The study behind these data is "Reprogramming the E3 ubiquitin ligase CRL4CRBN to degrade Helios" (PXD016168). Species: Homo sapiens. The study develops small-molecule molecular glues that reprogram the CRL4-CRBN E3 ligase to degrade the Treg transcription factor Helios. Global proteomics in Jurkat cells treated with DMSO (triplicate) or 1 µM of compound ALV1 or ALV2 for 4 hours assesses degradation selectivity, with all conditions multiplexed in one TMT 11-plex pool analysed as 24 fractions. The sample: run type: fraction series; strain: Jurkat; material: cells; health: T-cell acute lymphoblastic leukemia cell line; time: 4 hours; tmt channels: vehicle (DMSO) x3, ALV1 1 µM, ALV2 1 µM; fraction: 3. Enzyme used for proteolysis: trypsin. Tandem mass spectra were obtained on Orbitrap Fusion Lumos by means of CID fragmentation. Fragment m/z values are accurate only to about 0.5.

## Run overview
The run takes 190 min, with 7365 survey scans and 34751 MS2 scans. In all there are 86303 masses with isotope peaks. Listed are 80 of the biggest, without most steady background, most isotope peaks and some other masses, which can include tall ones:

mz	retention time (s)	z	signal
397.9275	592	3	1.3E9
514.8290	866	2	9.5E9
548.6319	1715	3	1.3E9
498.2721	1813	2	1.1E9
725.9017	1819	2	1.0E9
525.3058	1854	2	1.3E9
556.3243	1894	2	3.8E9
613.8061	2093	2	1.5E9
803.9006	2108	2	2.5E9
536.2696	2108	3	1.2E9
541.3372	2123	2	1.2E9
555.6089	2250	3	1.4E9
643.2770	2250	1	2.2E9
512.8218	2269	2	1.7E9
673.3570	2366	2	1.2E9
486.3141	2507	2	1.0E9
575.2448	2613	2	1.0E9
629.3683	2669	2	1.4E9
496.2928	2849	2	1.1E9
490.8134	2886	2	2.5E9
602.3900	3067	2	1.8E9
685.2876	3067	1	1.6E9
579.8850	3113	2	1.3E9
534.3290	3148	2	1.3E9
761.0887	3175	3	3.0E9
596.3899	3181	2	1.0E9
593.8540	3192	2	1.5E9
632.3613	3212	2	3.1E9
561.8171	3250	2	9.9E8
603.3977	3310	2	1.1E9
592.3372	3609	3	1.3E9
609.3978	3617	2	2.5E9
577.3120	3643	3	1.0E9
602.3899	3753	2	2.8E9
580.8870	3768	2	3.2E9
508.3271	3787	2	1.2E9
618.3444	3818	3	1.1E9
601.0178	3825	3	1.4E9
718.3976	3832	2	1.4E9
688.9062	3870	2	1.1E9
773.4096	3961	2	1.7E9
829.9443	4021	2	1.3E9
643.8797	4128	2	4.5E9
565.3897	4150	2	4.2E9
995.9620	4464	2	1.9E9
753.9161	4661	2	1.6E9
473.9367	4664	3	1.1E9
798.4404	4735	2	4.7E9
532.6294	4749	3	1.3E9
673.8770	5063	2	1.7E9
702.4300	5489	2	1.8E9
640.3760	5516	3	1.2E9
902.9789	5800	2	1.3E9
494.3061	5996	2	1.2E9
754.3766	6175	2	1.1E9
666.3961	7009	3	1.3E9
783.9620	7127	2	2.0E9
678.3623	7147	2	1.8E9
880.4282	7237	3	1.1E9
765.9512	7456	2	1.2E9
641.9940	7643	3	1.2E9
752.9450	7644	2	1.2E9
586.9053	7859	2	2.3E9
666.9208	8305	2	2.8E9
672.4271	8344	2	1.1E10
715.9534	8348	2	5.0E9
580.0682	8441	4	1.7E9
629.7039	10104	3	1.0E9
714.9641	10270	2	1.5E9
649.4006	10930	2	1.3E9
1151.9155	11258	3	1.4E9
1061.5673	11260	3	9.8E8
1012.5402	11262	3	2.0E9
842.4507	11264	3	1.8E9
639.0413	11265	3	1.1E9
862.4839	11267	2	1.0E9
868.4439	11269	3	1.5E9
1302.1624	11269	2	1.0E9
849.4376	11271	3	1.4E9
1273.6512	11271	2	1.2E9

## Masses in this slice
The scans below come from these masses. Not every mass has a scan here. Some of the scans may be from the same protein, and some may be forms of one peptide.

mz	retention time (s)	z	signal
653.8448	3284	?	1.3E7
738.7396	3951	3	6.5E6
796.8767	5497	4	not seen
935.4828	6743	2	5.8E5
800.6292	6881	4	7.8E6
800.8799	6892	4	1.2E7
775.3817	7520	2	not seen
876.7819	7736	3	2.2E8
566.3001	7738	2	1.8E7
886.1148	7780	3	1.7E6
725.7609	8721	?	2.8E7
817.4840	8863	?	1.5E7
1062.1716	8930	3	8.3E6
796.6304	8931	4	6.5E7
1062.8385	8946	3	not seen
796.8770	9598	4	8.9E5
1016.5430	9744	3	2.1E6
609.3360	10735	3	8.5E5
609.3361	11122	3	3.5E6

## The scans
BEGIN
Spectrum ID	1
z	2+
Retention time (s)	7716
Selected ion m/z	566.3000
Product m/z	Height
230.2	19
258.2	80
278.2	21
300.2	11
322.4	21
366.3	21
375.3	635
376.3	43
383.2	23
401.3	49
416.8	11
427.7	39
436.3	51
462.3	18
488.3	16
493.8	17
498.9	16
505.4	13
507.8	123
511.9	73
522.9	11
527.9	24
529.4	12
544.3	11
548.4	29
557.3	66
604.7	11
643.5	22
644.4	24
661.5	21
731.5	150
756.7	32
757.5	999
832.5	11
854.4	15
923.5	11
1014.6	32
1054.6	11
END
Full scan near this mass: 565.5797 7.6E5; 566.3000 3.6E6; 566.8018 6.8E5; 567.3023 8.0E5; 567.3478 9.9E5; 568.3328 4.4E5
What each peak is: 278.2 [y2], 375.3 [y3], 529.4 [b3], 644.4 [b4], 757.5 [b5], 1014.6 [b7], 557.3 [precursor-H2O++], 376.3 [y3 isotope]
Best match: (+229.16)-GLEDLPC(+57.02)V (99%)

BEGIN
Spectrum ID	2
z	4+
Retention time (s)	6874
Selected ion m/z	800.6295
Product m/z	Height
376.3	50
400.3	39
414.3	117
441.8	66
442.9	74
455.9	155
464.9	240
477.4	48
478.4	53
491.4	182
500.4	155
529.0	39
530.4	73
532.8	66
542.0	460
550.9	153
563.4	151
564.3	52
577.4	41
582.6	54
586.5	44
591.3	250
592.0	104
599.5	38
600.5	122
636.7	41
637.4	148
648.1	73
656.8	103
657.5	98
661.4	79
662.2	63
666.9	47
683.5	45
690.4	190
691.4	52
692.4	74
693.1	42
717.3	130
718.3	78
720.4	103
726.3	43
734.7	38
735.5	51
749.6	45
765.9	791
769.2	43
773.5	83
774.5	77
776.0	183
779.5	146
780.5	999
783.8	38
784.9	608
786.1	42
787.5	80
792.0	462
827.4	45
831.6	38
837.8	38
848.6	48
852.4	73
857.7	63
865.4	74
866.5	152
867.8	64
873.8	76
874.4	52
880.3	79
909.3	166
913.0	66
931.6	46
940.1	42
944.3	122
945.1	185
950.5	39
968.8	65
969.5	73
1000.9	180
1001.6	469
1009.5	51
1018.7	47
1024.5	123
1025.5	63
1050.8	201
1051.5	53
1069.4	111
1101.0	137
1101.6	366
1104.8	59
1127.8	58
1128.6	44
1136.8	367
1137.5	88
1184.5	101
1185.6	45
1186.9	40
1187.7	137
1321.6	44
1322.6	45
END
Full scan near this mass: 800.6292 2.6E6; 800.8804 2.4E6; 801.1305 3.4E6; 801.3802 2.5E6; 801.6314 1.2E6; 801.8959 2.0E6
What each peak is: 563.4 [y4], 866.5 [y7], 1024.5 [y9], 1184.5 [y10], 1321.6 [y11], 909.3 [y15++], 944.3 [y16++], 1000.9 [y17++], 1050.8 [y18++], 1101.0 [y19++], 1136.8 [y20++], 792.0 [y21+++], 530.4 [b3], 690.4 [b4], 827.4 [b5], 464.9 [b6++], 500.4 [b7++], 550.9 [b8++], 656.8 [b10++], 940.1 [b15++], 414.3 [b5++ or b2-NH3], 600.5 [b9++ or y15-H2O+++], 564.3 [y4 isotope], 691.4 [b4 isotope], 1025.5 [y9 isotope], 1185.6 [y10 isotope], 1322.6 [y11 isotope]
Best match: (+229.16)-NSVC(+57.02)HTATVIANSFM(+15.99)HC(+57.02)GTTSDQFLR (99%)

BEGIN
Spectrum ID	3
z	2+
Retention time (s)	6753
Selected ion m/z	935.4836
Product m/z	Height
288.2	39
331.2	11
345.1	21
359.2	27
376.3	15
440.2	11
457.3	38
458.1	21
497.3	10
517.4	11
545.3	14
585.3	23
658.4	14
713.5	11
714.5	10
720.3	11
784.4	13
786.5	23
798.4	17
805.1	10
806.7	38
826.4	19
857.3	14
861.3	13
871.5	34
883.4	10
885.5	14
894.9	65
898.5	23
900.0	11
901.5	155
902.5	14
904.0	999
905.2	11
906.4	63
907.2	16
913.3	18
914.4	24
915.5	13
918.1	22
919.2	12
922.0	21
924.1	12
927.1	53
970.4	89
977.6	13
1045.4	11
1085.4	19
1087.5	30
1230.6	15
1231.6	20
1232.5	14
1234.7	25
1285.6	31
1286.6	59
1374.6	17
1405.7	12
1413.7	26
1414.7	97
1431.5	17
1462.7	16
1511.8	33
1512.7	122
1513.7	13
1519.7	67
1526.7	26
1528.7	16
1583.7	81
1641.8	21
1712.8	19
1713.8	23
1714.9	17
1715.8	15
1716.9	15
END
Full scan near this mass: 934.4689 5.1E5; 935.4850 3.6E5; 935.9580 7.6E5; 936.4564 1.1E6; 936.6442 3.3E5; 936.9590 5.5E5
What each peak is: 457.3 [y4], 1285.6 [y11], 1414.7 [y12], 1511.8 [y13], 359.2 [b1], 585.3 [b3], 1413.7 [b10]
Best match: (+229.16)-EPEPNFQ(+0.98)LLDNPAR (30%); alternatively (+229.16)-EPEPN(+0.98)FQLLDNPAR (10%)
Positional isomers that this scan does not fully resolve.

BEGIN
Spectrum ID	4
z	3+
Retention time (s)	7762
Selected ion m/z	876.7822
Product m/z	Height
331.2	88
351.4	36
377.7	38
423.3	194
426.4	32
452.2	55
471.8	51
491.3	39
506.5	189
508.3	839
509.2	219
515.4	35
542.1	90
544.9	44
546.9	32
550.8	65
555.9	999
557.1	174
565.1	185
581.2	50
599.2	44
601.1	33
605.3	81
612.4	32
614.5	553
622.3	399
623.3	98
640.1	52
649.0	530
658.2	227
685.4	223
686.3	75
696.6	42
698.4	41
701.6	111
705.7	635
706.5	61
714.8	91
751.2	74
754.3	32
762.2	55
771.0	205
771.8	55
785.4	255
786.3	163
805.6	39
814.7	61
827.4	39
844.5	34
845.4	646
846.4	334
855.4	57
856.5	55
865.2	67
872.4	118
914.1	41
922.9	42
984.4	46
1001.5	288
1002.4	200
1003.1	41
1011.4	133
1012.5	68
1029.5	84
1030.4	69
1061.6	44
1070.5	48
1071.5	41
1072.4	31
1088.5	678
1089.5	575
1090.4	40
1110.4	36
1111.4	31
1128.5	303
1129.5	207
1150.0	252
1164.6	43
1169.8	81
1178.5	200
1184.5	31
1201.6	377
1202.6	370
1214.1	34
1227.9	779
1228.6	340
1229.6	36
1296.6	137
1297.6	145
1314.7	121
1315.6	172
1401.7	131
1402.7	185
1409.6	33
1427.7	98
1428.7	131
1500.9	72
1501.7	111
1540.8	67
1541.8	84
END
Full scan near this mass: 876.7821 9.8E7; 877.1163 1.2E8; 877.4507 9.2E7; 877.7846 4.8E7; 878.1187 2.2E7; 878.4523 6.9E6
What each peak is: 508.3 [y4], 622.3 [y5], 785.4 [y6], 872.4 [y7], 1001.5 [y8], 1088.5 [y9], 1201.6 [y10], 1401.7 [y12], 701.6 [y12++], 1500.9 [y13], 1150.0 [y20++], 331.2 [b1], 685.4 [b4], 845.4 [b5], 423.3 [b5++], 1029.5 [b7], 1128.5 [b8], 614.5 [b9++], 1427.7 [b11], 714.8 [b11++], 1540.8 [b12], 771.0 [b12++], 1178.5 [b19++], 1227.9 [b20++], 491.3 [y4-NH3], 605.3 [y5-NH3], 855.4 [y7-NH3], 984.4 [y8-NH3], 1070.5 [y9-H2O], 827.4 [b5-H2O], 1011.4 [b7-H2O], 705.7 [b11-H2O++], 658.2 [y11++ or b10++], 1296.6 [b10-H2O or y11-H2O], 1297.6 [b10-NH3 or y11-NH3], 1314.7 [y11 or b10], 509.2 [y4 isotope], 623.3 [y5 isotope], 686.3 [b4 isotope], 786.3 [y6 isotope], 846.4 [b5 isotope], 1002.4 [y8 isotope], 1030.4 [b7 isotope], 1089.5 [y9 isotope], 1129.5 [b8 isotope]
Best match: (+229.16)-TPEQC(+57.02)PSVVSLLSESYNPHVR (99%)

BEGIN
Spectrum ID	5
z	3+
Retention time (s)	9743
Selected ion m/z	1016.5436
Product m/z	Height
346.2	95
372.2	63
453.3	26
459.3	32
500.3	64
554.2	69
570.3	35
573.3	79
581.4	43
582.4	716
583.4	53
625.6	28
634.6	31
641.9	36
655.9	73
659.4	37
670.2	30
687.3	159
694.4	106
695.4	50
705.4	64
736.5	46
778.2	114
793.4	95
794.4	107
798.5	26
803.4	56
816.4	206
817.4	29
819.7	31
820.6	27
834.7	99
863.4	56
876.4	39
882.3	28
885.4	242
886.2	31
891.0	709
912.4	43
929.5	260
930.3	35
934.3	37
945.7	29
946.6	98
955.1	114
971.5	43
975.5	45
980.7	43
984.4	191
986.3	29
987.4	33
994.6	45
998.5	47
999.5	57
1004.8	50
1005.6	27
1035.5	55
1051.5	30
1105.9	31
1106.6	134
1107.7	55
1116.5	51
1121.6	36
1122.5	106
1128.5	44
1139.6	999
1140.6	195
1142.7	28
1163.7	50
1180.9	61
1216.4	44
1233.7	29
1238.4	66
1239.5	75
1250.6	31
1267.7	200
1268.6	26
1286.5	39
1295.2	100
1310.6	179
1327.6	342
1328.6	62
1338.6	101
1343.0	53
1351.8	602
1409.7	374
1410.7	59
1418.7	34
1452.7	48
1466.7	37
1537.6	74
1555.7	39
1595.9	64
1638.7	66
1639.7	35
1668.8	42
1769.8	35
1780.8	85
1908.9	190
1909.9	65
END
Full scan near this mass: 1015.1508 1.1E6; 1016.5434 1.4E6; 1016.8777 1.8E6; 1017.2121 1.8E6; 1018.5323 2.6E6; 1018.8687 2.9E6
What each peak is: 346.2 [y3], 459.3 [y4], 573.3 [y5], 687.3 [y6], 816.4 [y7], 929.5 [y8], 1139.6 [y10], 570.3 [y10++], 1267.7 [y11], 1452.7 [y13], 971.5 [y18++], 1233.7 [y24++], 372.2 [b2], 582.4 [b4], 736.5 [b6], 1035.5 [b9], 1106.6 [b10], 1163.7 [b11], 1310.6 [b12], 1409.7 [b13], 1466.7 [b14], 1595.9 [b15], 891.0 [b17++], 1908.9 [b18], 955.1 [b18++], 1295.2 [b24++], 1351.8 [b25++], 1121.6 [y10-H2O], 1250.6 [y11-NH3], 1338.6 [y26++ or y12], 583.4 [b4 isotope], 817.4 [y7 isotope], 1140.6 [y10 isotope], 1268.6 [y11 isotope], 1410.7 [b13 isotope], 1909.9 [b18 isotope]
Best match: (+229.16)-AAPLPGPTTAGFVGENAQPILENNIGNR (99%)

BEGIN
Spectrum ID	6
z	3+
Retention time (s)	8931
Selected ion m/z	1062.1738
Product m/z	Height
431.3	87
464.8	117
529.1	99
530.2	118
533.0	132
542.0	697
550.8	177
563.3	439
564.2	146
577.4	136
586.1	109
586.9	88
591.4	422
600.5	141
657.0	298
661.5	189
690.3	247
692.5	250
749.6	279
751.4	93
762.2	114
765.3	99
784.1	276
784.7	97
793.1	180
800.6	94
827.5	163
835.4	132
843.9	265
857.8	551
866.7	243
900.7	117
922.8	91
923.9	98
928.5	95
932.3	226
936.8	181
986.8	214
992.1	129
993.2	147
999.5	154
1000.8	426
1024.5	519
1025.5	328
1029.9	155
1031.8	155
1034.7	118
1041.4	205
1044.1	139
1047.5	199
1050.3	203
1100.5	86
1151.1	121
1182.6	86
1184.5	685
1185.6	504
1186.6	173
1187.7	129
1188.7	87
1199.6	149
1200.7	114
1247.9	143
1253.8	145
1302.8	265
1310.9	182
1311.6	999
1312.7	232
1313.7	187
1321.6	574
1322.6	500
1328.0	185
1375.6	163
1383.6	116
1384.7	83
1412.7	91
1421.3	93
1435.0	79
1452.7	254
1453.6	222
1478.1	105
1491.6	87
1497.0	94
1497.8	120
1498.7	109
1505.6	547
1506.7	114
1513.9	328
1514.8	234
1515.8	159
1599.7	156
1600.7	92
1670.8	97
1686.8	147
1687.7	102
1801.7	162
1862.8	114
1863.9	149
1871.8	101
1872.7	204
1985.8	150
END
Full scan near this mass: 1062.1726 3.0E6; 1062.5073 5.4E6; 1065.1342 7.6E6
Against scan 2, the neutral mass is about 14.99 Da lighter. Shared peaks include scan 2's b4, b5, b6++, b8++, y4, y9, y10 and y11.
What each peak is: 563.3 [y4], 765.3 [y6], 1024.5 [y9], 1184.5 [y10], 1321.6 [y11], 661.5 [y11++], 1452.7 [y12], 1599.7 [y13], 800.6 [y13++], 1686.8 [y14], 843.9 [y14++], 1801.7 [y15], 1872.7 [y16], 1985.8 [y17], 1328.0 [y23++], 1421.3 [y25++], 431.3 [b2], 530.2 [b3], 690.3 [b4], 827.5 [b5], 928.5 [b6], 464.8 [b6++], 999.5 [b7], 1100.5 [b8], 550.8 [b8++], 1199.6 [b9], 600.5 [b9++], 1383.6 [b11], 692.5 [b11++], 1863.9 [b15], 1000.8 [b16++], 1311.6 [b22++], 1375.6 [b23++], 1505.6 [b25++], 1182.6 [b9-NH3], 992.1 [b16-H2O++], 1151.1 [b19-H2O++], 564.2 [y4 isotope], 1025.5 [y9 isotope], 1185.6 [y10 isotope], 1200.7 [b9 isotope], 1322.6 [y11 isotope], 1384.7 [b11 isotope], 1453.6 [y12 isotope], 1600.7 [y13 isotope], 1687.7 [y14 isotope]
Best match: (+229.16)-NSVC(+57.02)HTATVIAN(+0.98)SFMHC(+57.02)GTTSDQFLR (70%); alternatively (+229.16)-NSVC(+57.02)HTATVIANSFMHC(+57.02)GTTSDQFLR picked at isotope +1 (20%)
The extra dalton could be deamidation or an isotope peak.

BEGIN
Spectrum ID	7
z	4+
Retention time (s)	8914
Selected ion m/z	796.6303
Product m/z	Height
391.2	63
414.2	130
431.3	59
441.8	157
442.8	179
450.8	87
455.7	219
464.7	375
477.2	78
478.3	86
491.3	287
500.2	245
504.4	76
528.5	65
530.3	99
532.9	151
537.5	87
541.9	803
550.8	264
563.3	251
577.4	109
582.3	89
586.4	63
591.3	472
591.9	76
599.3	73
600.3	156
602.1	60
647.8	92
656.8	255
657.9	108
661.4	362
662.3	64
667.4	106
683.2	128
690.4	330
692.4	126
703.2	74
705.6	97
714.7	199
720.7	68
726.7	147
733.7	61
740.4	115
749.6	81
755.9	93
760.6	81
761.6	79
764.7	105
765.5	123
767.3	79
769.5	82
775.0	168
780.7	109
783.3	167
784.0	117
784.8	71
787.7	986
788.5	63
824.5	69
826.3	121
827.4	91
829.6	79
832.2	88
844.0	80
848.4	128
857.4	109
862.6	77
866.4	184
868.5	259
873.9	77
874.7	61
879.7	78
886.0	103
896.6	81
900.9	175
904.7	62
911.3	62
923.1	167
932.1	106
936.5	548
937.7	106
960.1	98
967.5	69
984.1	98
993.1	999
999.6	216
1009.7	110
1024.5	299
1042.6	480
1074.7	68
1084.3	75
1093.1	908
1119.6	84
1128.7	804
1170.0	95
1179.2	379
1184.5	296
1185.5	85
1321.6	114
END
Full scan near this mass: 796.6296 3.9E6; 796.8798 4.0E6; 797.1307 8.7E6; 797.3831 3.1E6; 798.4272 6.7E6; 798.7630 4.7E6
Relative to scan 2, this peptide measures about 16.00 Da lighter. Shared peaks include that scan's b6++, b7++, b8++, y4, y7, y9, y10 and y11. Moved by the same mass, divided by the ion's charge: scan 2's b15++ to 932.1, y15++ to 900.9, y16++ to 936.5, y17++ to 993.1, y18++ to 1042.6.
What each peak is: 563.3 [y4], 765.5 [y6], 866.4 [y7], 967.5 [y8], 1024.5 [y9], 1184.5 [y10], 1321.6 [y11], 844.0 [y14++], 900.9 [y15++], 936.5 [y16++], 993.1 [y17++], 1042.6 [y18++], 1093.1 [y19++], 1128.7 [y20++], 1179.2 [y21++], 431.3 [b2], 530.3 [b3], 690.4 [b4], 464.7 [b6++], 999.6 [b7], 500.2 [b7++], 550.8 [b8++], 600.3 [b9++], 692.4 [b11++], 749.6 [b12++], 932.1 [b15++], 848.4 [y7-H2O], 857.4 [b14-H2O++], 414.2 [b2-NH3 or b5++], 1185.5 [y10 isotope]
Best match: (+229.16)-NSVC(+57.02)HTATVIANSFMHC(+57.02)GTTSDQFLR (99%)

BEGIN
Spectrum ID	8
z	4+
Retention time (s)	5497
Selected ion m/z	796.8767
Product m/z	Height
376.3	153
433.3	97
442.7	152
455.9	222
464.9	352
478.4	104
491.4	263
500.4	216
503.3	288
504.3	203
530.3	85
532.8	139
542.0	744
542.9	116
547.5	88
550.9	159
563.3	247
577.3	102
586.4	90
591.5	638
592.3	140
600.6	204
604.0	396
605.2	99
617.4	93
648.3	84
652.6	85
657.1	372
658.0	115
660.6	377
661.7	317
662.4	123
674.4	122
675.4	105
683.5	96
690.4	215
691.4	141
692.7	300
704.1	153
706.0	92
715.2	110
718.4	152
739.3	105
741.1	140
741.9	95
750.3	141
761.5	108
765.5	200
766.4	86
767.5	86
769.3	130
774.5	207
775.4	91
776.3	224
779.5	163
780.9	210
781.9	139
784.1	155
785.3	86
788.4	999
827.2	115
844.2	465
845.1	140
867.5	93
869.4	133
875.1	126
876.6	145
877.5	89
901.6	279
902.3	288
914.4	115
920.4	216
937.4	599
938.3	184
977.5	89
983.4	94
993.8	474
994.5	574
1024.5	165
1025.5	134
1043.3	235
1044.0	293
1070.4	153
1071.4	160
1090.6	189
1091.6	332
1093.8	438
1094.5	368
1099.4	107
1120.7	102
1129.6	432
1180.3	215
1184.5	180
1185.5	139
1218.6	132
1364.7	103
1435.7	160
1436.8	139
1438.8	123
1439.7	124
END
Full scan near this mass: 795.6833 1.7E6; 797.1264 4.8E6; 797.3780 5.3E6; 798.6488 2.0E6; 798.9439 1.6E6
What each peak is: 563.3 [y4], 765.5 [y6], 1024.5 [y9], 1184.5 [y10], 844.2 [y14++], 901.6 [y15++], 937.4 [y16++], 993.8 [y17++], 1043.3 [y18++], 1093.8 [y19++], 530.3 [b3], 690.4 [b4], 464.9 [b6++], 500.4 [b7++], 550.9 [b8++], 600.6 [b9++], 657.1 [b10++], 692.7 [b11++], 766.4 [y6 isotope], 1025.5 [y9 isotope], 1185.5 [y10 isotope]
Best match: (+229.16)-NSVC(+57.02)HTATVIAN(+0.98)SFMHC(+57.02)GTTSDQFLR (45%); alternatively (+229.16)-NSVC(+57.02)HTATVIANSFMHC(+57.02)GTTSDQ(+0.98)FLR (20%)
Positional isomers that this scan does not fully resolve.

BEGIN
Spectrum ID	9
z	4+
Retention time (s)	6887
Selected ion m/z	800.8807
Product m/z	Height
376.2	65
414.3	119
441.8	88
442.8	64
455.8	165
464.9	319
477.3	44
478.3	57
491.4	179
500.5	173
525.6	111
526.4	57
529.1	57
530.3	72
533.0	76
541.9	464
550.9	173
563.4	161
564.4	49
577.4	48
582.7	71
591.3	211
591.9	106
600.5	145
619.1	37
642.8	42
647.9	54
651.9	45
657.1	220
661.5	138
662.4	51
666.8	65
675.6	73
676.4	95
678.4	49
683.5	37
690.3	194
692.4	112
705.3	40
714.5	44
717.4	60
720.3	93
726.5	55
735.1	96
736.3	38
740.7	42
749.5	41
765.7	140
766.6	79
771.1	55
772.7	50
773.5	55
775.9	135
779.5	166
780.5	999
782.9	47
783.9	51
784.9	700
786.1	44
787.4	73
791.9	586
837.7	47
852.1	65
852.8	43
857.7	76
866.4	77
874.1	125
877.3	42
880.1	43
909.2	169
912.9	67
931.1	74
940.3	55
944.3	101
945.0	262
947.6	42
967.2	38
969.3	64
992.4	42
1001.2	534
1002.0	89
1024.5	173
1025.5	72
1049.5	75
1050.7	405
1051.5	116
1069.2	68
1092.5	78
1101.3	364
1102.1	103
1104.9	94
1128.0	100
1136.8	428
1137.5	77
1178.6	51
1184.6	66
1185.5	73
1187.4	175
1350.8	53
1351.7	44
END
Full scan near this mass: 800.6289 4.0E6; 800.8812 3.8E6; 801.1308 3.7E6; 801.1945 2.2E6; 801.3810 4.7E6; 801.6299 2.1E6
What each peak is: 563.4 [y4], 678.4 [y5], 1024.5 [y9], 1184.6 [y10], 735.1 [y12++], 852.1 [y14++], 909.2 [y15++], 944.3 [y16++], 1001.2 [y17++], 1050.7 [y18++], 1101.3 [y19++], 1136.8 [y20++], 1187.4 [y21++], 791.9 [y21+++], 530.3 [b3], 690.3 [b4], 464.9 [b6++], 500.5 [b7++], 550.9 [b8++], 657.1 [b10++], 692.4 [b11++], 414.3 [b5++ or b2-NH3], 600.5 [b9++ or y15-H2O+++], 661.5 [y11++ or y5-NH3], 564.4 [y4 isotope], 1025.5 [y9 isotope]
Best match: (+229.16)-NSVC(+57.02)HTATVIANSFM(+15.99)HC(+57.02)GTTSDQFLR picked at isotope +1 (98%)

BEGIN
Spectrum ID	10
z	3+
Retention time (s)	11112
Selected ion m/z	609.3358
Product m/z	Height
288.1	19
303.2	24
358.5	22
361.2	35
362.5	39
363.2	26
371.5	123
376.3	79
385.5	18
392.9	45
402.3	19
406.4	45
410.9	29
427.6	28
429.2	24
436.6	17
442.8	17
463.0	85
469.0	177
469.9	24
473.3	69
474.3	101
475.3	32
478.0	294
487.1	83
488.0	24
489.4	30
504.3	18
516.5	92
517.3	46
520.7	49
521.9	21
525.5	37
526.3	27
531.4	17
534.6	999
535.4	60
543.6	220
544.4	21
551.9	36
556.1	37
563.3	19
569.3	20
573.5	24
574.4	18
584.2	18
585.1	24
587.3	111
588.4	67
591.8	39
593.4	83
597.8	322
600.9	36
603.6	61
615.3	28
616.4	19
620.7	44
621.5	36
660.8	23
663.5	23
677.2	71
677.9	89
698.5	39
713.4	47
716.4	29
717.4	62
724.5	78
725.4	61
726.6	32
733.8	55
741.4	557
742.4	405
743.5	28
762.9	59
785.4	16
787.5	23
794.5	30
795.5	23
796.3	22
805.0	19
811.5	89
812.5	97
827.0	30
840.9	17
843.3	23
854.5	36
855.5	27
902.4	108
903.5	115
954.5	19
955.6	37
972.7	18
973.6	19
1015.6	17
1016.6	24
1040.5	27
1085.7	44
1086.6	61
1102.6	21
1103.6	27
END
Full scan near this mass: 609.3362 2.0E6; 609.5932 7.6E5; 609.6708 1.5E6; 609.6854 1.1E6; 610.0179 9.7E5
What each peak is: 361.2 [y2], 474.3 [y3], 587.3 [y4], 724.5 [y5], 811.5 [y6], 406.4 [y6++], 463.0 [y7++], 429.2 [b2], 615.3 [b3], 716.4 [b4], 787.5 [b5], 902.4 [b6], 1102.6 [b8], 475.3 [y3 isotope]
Best match: (+229.16)-QAWTADISHLLWR (99%)

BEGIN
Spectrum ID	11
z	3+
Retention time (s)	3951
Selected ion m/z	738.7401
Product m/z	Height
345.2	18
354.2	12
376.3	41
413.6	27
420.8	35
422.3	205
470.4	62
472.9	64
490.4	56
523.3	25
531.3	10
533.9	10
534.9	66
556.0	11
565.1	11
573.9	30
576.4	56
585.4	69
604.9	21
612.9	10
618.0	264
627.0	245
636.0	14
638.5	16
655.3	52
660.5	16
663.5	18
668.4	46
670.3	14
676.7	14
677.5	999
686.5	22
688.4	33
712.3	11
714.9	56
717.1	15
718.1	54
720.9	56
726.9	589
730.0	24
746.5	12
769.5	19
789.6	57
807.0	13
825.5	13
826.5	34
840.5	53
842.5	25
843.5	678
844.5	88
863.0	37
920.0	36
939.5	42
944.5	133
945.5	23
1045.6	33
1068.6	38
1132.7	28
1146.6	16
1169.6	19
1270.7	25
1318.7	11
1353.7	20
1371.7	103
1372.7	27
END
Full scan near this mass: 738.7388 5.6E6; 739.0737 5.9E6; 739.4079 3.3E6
What each peak is: 376.3 [y1], 490.4 [y2], 843.5 [y5], 422.3 [y5++], 944.5 [y6], 472.9 [y6++], 1045.6 [y7], 573.9 [y8++], 670.3 [b4], 840.5 [b6], 939.5 [b7], 1068.6 [b8], 534.9 [b8++], 1169.6 [b9], 585.4 [b9++], 1270.7 [b10], 1371.7 [b11], 686.5 [b11++], 863.0 [b14++], 920.0 [b15++], 826.5 [y5-NH3], 576.4 [b9-H2O++], 627.0 [b10-H2O++], 1353.7 [b11-H2O], 677.5 [b11-H2O++], 844.5 [y5 isotope], 945.5 [y6 isotope], 1372.7 [b11 isotope]
Best match: (+229.16)-VPDEVAVETTTPQQNK(+229.16) (99%)

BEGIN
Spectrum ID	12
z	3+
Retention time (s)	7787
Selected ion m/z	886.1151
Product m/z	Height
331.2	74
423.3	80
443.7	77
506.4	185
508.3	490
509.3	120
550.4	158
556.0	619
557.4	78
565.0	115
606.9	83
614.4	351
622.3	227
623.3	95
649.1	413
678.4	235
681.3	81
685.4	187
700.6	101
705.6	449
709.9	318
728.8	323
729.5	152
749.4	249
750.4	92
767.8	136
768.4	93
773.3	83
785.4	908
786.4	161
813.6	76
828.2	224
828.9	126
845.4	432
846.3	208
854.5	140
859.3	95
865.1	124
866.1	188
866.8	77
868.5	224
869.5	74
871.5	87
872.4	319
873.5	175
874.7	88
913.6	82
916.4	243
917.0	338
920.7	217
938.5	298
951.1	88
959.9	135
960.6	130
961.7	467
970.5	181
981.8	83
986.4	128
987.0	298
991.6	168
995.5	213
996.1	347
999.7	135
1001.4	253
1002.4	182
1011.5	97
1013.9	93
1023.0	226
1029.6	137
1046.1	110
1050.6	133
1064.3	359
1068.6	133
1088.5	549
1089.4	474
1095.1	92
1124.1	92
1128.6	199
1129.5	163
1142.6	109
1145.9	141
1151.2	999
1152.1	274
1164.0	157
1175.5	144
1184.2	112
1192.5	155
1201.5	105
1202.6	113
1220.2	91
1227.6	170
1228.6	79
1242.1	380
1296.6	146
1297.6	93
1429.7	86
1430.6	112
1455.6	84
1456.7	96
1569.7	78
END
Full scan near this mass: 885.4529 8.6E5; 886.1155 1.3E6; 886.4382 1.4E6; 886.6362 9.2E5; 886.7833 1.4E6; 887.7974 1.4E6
Compared with scan 4, this peptide measures about 28.00 Da heavier. Recurring here: that scan's b9++, y4, y5, y6, y7, y8, y9 and y10. Shifted by that mass, divided by the ion's charge: that scan's b11++ to 728.8, b20++ to 1242.1, y12 to 1429.7.
What each peak is: 508.3 [y4], 622.3 [y5], 785.4 [y6], 872.4 [y7], 1001.4 [y8], 1088.5 [y9], 1201.5 [y10], 1429.7 [y12], 986.4 [y17++], 1050.6 [y18++], 331.2 [b1], 557.4 [b3], 685.4 [b4], 845.4 [b5], 423.3 [b5++], 1029.6 [b7], 1128.6 [b8], 1227.6 [b9], 614.4 [b9++], 728.8 [b11++], 1242.1 [b20++], 768.4 [y6-NH3], 854.5 [y7-H2O], 1011.5 [b7-H2O], 509.3 [y4 isotope], 623.3 [y5 isotope], 786.4 [y6 isotope], 846.3 [b5 isotope], 873.5 [y7 isotope], 1002.4 [y8 isotope], 1089.4 [y9 isotope], 1129.5 [b8 isotope], 1228.6 [b9 isotope]
Best match: (+229.16)-TPEQC(+57.02)PSVVS(+27.99)LLSESYNPHVR (85%)

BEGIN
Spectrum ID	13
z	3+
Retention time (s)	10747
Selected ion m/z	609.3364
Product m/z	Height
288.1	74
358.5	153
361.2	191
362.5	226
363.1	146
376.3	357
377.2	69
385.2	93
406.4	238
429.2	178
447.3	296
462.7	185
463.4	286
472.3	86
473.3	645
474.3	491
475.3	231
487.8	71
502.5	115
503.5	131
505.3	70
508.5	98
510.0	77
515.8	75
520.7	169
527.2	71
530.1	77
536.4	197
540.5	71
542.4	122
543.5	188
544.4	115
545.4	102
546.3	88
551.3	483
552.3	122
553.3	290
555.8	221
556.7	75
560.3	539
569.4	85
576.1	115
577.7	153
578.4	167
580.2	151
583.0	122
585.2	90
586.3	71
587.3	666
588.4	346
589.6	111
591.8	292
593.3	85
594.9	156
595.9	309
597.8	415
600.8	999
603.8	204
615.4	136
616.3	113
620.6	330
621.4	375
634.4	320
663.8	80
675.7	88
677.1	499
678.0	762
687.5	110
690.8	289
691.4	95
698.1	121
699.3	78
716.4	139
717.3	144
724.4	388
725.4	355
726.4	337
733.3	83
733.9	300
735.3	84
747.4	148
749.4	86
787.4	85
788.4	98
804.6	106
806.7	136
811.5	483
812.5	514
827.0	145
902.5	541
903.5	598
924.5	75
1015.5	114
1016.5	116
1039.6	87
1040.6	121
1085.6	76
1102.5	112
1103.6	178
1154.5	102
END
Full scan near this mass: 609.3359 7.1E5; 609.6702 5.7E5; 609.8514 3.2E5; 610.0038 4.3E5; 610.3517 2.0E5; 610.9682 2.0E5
The same precursor as scan 10, but 6 min earlier. Shared peaks include that scan's b6, b8, y2, y3, y4, y5, y6 and y6++.
What each peak is: 361.2 [y2], 474.3 [y3], 587.3 [y4], 724.4 [y5], 811.5 [y6], 406.4 [y6++], 924.5 [y7], 1039.6 [y8], 555.8 [y9++], 429.2 [b2], 615.4 [b3], 716.4 [b4], 787.4 [b5], 902.5 [b6], 1015.5 [b7], 508.5 [b7++], 1102.5 [b8], 620.6 [b9++], 677.1 [b10++], 569.4 [y4-H2O], 1085.6 [b8-NH3], 588.4 [y4 isotope]
Best match: (+229.16)-QAWTADISHLLWR (99%)

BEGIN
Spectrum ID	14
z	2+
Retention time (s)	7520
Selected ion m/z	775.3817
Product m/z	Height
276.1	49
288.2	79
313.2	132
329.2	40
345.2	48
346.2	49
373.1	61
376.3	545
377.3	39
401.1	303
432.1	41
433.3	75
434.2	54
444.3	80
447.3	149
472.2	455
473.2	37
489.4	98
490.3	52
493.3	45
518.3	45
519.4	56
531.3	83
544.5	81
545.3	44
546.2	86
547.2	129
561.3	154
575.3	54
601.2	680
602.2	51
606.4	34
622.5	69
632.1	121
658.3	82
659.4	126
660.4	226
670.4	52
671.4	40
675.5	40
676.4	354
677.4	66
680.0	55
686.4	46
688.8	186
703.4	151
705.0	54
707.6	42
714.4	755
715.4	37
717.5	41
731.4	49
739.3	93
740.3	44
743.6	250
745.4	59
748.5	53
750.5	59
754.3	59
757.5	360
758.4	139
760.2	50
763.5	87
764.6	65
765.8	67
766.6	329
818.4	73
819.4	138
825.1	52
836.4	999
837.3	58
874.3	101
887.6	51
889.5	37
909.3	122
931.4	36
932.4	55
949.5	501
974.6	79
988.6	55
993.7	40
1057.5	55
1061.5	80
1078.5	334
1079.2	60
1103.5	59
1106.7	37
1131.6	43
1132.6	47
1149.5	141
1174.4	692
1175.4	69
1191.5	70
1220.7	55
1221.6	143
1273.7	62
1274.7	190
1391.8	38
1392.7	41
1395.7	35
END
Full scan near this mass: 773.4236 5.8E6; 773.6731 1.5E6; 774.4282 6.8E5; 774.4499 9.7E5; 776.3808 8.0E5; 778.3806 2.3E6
What each peak is: 376.3 [y1], 447.3 [y2], 561.3 [y3], 676.4 [y4], 836.4 [y5], 949.5 [y6], 1078.5 [y7], 1149.5 [y8], 575.3 [y8++], 632.1 [y9++], 688.8 [y10++], 288.2 [b2], 401.1 [b3], 472.2 [b4], 601.2 [b5], 714.4 [b6], 874.3 [b7], 1103.5 [b9], 1174.4 [b10], 658.3 [y4-H2O], 659.4 [y4-NH3], 818.4 [y5-H2O], 819.4 [y5-NH3], 931.4 [y6-H2O], 1061.5 [y7-NH3], 1131.6 [y8-H2O], 1132.6 [y8-NH3], 373.1 [a3], 444.3 [a4], 766.6 [precursor-H2O++], 377.3 [y1 isotope], 473.2 [b4 isotope], 602.2 [b5 isotope], 677.4 [y4 isotope], 715.4 [b6 isotope], 837.3 [y5 isotope], 1175.4 [b10 isotope]
Best match: (+42.01)-MNLAEIC(+57.02)DNAK(+229.16) (99%)

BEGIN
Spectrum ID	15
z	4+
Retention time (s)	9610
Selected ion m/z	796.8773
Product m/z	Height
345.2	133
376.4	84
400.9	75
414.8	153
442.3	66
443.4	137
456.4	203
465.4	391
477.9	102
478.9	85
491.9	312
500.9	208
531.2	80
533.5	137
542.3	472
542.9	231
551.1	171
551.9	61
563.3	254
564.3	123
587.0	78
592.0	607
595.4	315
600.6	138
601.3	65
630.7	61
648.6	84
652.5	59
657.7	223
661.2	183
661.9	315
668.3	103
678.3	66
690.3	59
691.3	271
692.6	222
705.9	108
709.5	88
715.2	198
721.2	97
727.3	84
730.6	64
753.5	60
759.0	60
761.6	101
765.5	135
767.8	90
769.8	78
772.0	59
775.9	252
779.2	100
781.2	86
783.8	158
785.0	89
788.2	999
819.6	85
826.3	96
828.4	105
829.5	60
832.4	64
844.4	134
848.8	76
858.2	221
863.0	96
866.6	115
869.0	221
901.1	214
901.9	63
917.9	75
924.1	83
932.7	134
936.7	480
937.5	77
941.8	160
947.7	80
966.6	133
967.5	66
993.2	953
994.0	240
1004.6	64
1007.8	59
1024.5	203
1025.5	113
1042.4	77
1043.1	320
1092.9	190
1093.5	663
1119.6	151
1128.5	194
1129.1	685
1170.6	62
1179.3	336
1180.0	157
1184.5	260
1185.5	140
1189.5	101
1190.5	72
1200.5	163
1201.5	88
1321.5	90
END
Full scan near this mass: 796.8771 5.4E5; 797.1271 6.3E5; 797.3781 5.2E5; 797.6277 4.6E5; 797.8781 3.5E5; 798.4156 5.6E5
Compared with scan 7, the neutral mass is about 0.99 Da heavier. Shared peaks include that scan's y11, y15++, y16++, y17++, y18++, y19++, y20++ and y21++.
What each peak is: 563.3 [y4], 678.3 [y5], 765.5 [y6], 866.6 [y7], 1024.5 [y9], 1184.5 [y10], 1321.5 [y11], 901.1 [y15++], 936.7 [y16++], 993.2 [y17++], 1042.4 [y18++], 1092.9 [y19++], 1128.5 [y20++], 1179.3 [y21++], 345.2 [b1], 531.2 [b3], 691.3 [b4], 828.4 [b5], 414.8 [b5++], 465.4 [b6++], 500.9 [b7++], 1200.5 [b9], 932.7 [b15++], 661.2 [y5-NH3 or y11++], 564.3 [y4 isotope], 829.5 [b5 isotope], 1025.5 [y9 isotope], 1185.5 [y10 isotope], 1201.5 [b9 isotope]
Best match: (+229.16)-N(+0.98)SVC(+57.02)HTATVIANSFMHC(+57.02)GTTSDQFLR (98%)

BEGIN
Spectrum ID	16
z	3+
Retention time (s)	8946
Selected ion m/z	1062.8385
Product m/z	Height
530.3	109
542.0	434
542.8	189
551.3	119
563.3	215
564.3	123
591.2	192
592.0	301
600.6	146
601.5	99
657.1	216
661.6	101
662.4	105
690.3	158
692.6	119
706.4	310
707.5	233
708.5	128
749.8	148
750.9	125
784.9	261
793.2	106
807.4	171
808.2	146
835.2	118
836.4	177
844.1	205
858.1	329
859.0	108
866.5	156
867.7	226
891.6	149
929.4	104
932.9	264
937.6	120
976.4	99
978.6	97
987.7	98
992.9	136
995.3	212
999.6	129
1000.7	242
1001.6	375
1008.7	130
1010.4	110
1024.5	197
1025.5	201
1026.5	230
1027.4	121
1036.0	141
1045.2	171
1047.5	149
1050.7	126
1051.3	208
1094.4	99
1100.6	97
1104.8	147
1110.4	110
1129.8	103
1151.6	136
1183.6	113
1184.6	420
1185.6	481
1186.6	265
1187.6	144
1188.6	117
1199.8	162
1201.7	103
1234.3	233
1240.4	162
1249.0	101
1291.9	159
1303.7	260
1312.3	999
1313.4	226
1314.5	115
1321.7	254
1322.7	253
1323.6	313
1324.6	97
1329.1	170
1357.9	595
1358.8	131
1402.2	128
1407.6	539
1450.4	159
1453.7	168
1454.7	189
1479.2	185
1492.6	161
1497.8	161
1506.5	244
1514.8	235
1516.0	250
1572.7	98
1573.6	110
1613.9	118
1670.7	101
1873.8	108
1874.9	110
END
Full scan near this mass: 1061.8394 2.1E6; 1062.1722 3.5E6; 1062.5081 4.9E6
What each peak is: 1025.5 [y9], 1185.6 [y10], 1453.7 [y12], 530.3 [b3], 690.3 [b4], 999.6 [b7], 1100.6 [b8], 1199.8 [b9], 600.6 [b9++], 692.6 [b11++], 1497.8 [b12], 793.2 [b13++], 866.5 [b14++], 1000.7 [b16++], 1186.6 [y10 isotope], 1454.7 [y12 isotope]
Best match: (+229.16)-NSVC(+57.02)HTATVIANSFMHC(+57.02)GTTSDQ(+0.98)FLR picked at isotope +2 (50%); alternatively (+229.16)-NSVC(+57.02)HTATVIANSFMHC(+57.02)GTTSDQFLR picked at isotope +3 (25%); alternatively (+229.16)-NSVC(+57.02)HTATVIAN(+0.98)SFMHC(+57.02)GTTSDQFLR picked at isotope +2 (10%); alternatively (+229.16)-N(+0.98)SVC(+57.02)HTATVIANSFMHC(+57.02)GTTSDQFLR picked at isotope +2 (5%)
The extra dalton could be deamidation or an isotope peak.

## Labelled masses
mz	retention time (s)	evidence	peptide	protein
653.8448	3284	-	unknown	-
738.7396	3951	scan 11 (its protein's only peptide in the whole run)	(+229.16)-VPDEVAVETTTPQQNK(+229.16)	CTIF (rests on one peptide)
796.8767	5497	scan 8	(+229.16)-NSVC(+57.02)HTATVIAN(+0.98)SFMHC(+57.02)GTTSDQFLR (only a guess)	PSMD1, if the peptide is right
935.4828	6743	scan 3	(+229.16)-EPEPNFQ(+0.98)LLDNPAR (only a guess)	PSMD1, if the peptide is right
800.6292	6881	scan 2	(+229.16)-NSVC(+57.02)HTATVIANSFM(+15.99)HC(+57.02)GTTSDQFLR	PSMD1
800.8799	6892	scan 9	(+229.16)-NSVC(+57.02)HTATVIANSFM(+15.99)HC(+57.02)GTTSDQFLR picked at isotope +1	PSMD1
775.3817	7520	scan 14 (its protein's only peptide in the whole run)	(+42.01)-MNLAEIC(+57.02)DNAK(+229.16)	KATNAL1 (rests on one peptide)
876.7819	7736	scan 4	(+229.16)-TPEQC(+57.02)PSVVSLLSESYNPHVR	PSMD1
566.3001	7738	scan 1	(+229.16)-GLEDLPC(+57.02)V	PLEKHG4
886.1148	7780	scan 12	(+229.16)-TPEQC(+57.02)PSVVS(+27.99)LLSESYNPHVR	PSMD1
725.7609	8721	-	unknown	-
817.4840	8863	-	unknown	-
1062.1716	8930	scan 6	(+229.16)-NSVC(+57.02)HTATVIAN(+0.98)SFMHC(+57.02)GTTSDQFLR (uncertain)	PSMD1
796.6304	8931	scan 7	(+229.16)-NSVC(+57.02)HTATVIANSFMHC(+57.02)GTTSDQFLR	PSMD1
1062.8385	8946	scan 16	(+229.16)-NSVC(+57.02)HTATVIANSFMHC(+57.02)GTTSDQ(+0.98)FLR picked at isotope +2 (uncertain)	PSMD1
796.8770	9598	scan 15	(+229.16)-N(+0.98)SVC(+57.02)HTATVIANSFMHC(+57.02)GTTSDQFLR	PSMD1
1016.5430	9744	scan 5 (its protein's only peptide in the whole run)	(+229.16)-AAPLPGPTTAGFVGENAQPILENNIGNR	GPATCH2 (rests on one peptide)
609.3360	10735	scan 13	(+229.16)-QAWTADISHLLWR	PLEKHG4
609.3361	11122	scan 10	(+229.16)-QAWTADISHLLWR	PLEKHG4

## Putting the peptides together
- Scans 1, 10 and 13: 2 peptides of Puratrophin-1 (PLEKHG4, Q58EX7). These scans cover residues 1016-1028 and 1184-1191 of its 1191 residues.
- Scans 2, 4, 6, 7, 9, 12, 15 and 16: 2 peptides of 26S proteasome non-ATPase regulatory subunit 1 (PSMD1, Q99460). These scans cover residues 362-387 and 629-649 of its 953 residues. Scans 3 and 8 may belong here too.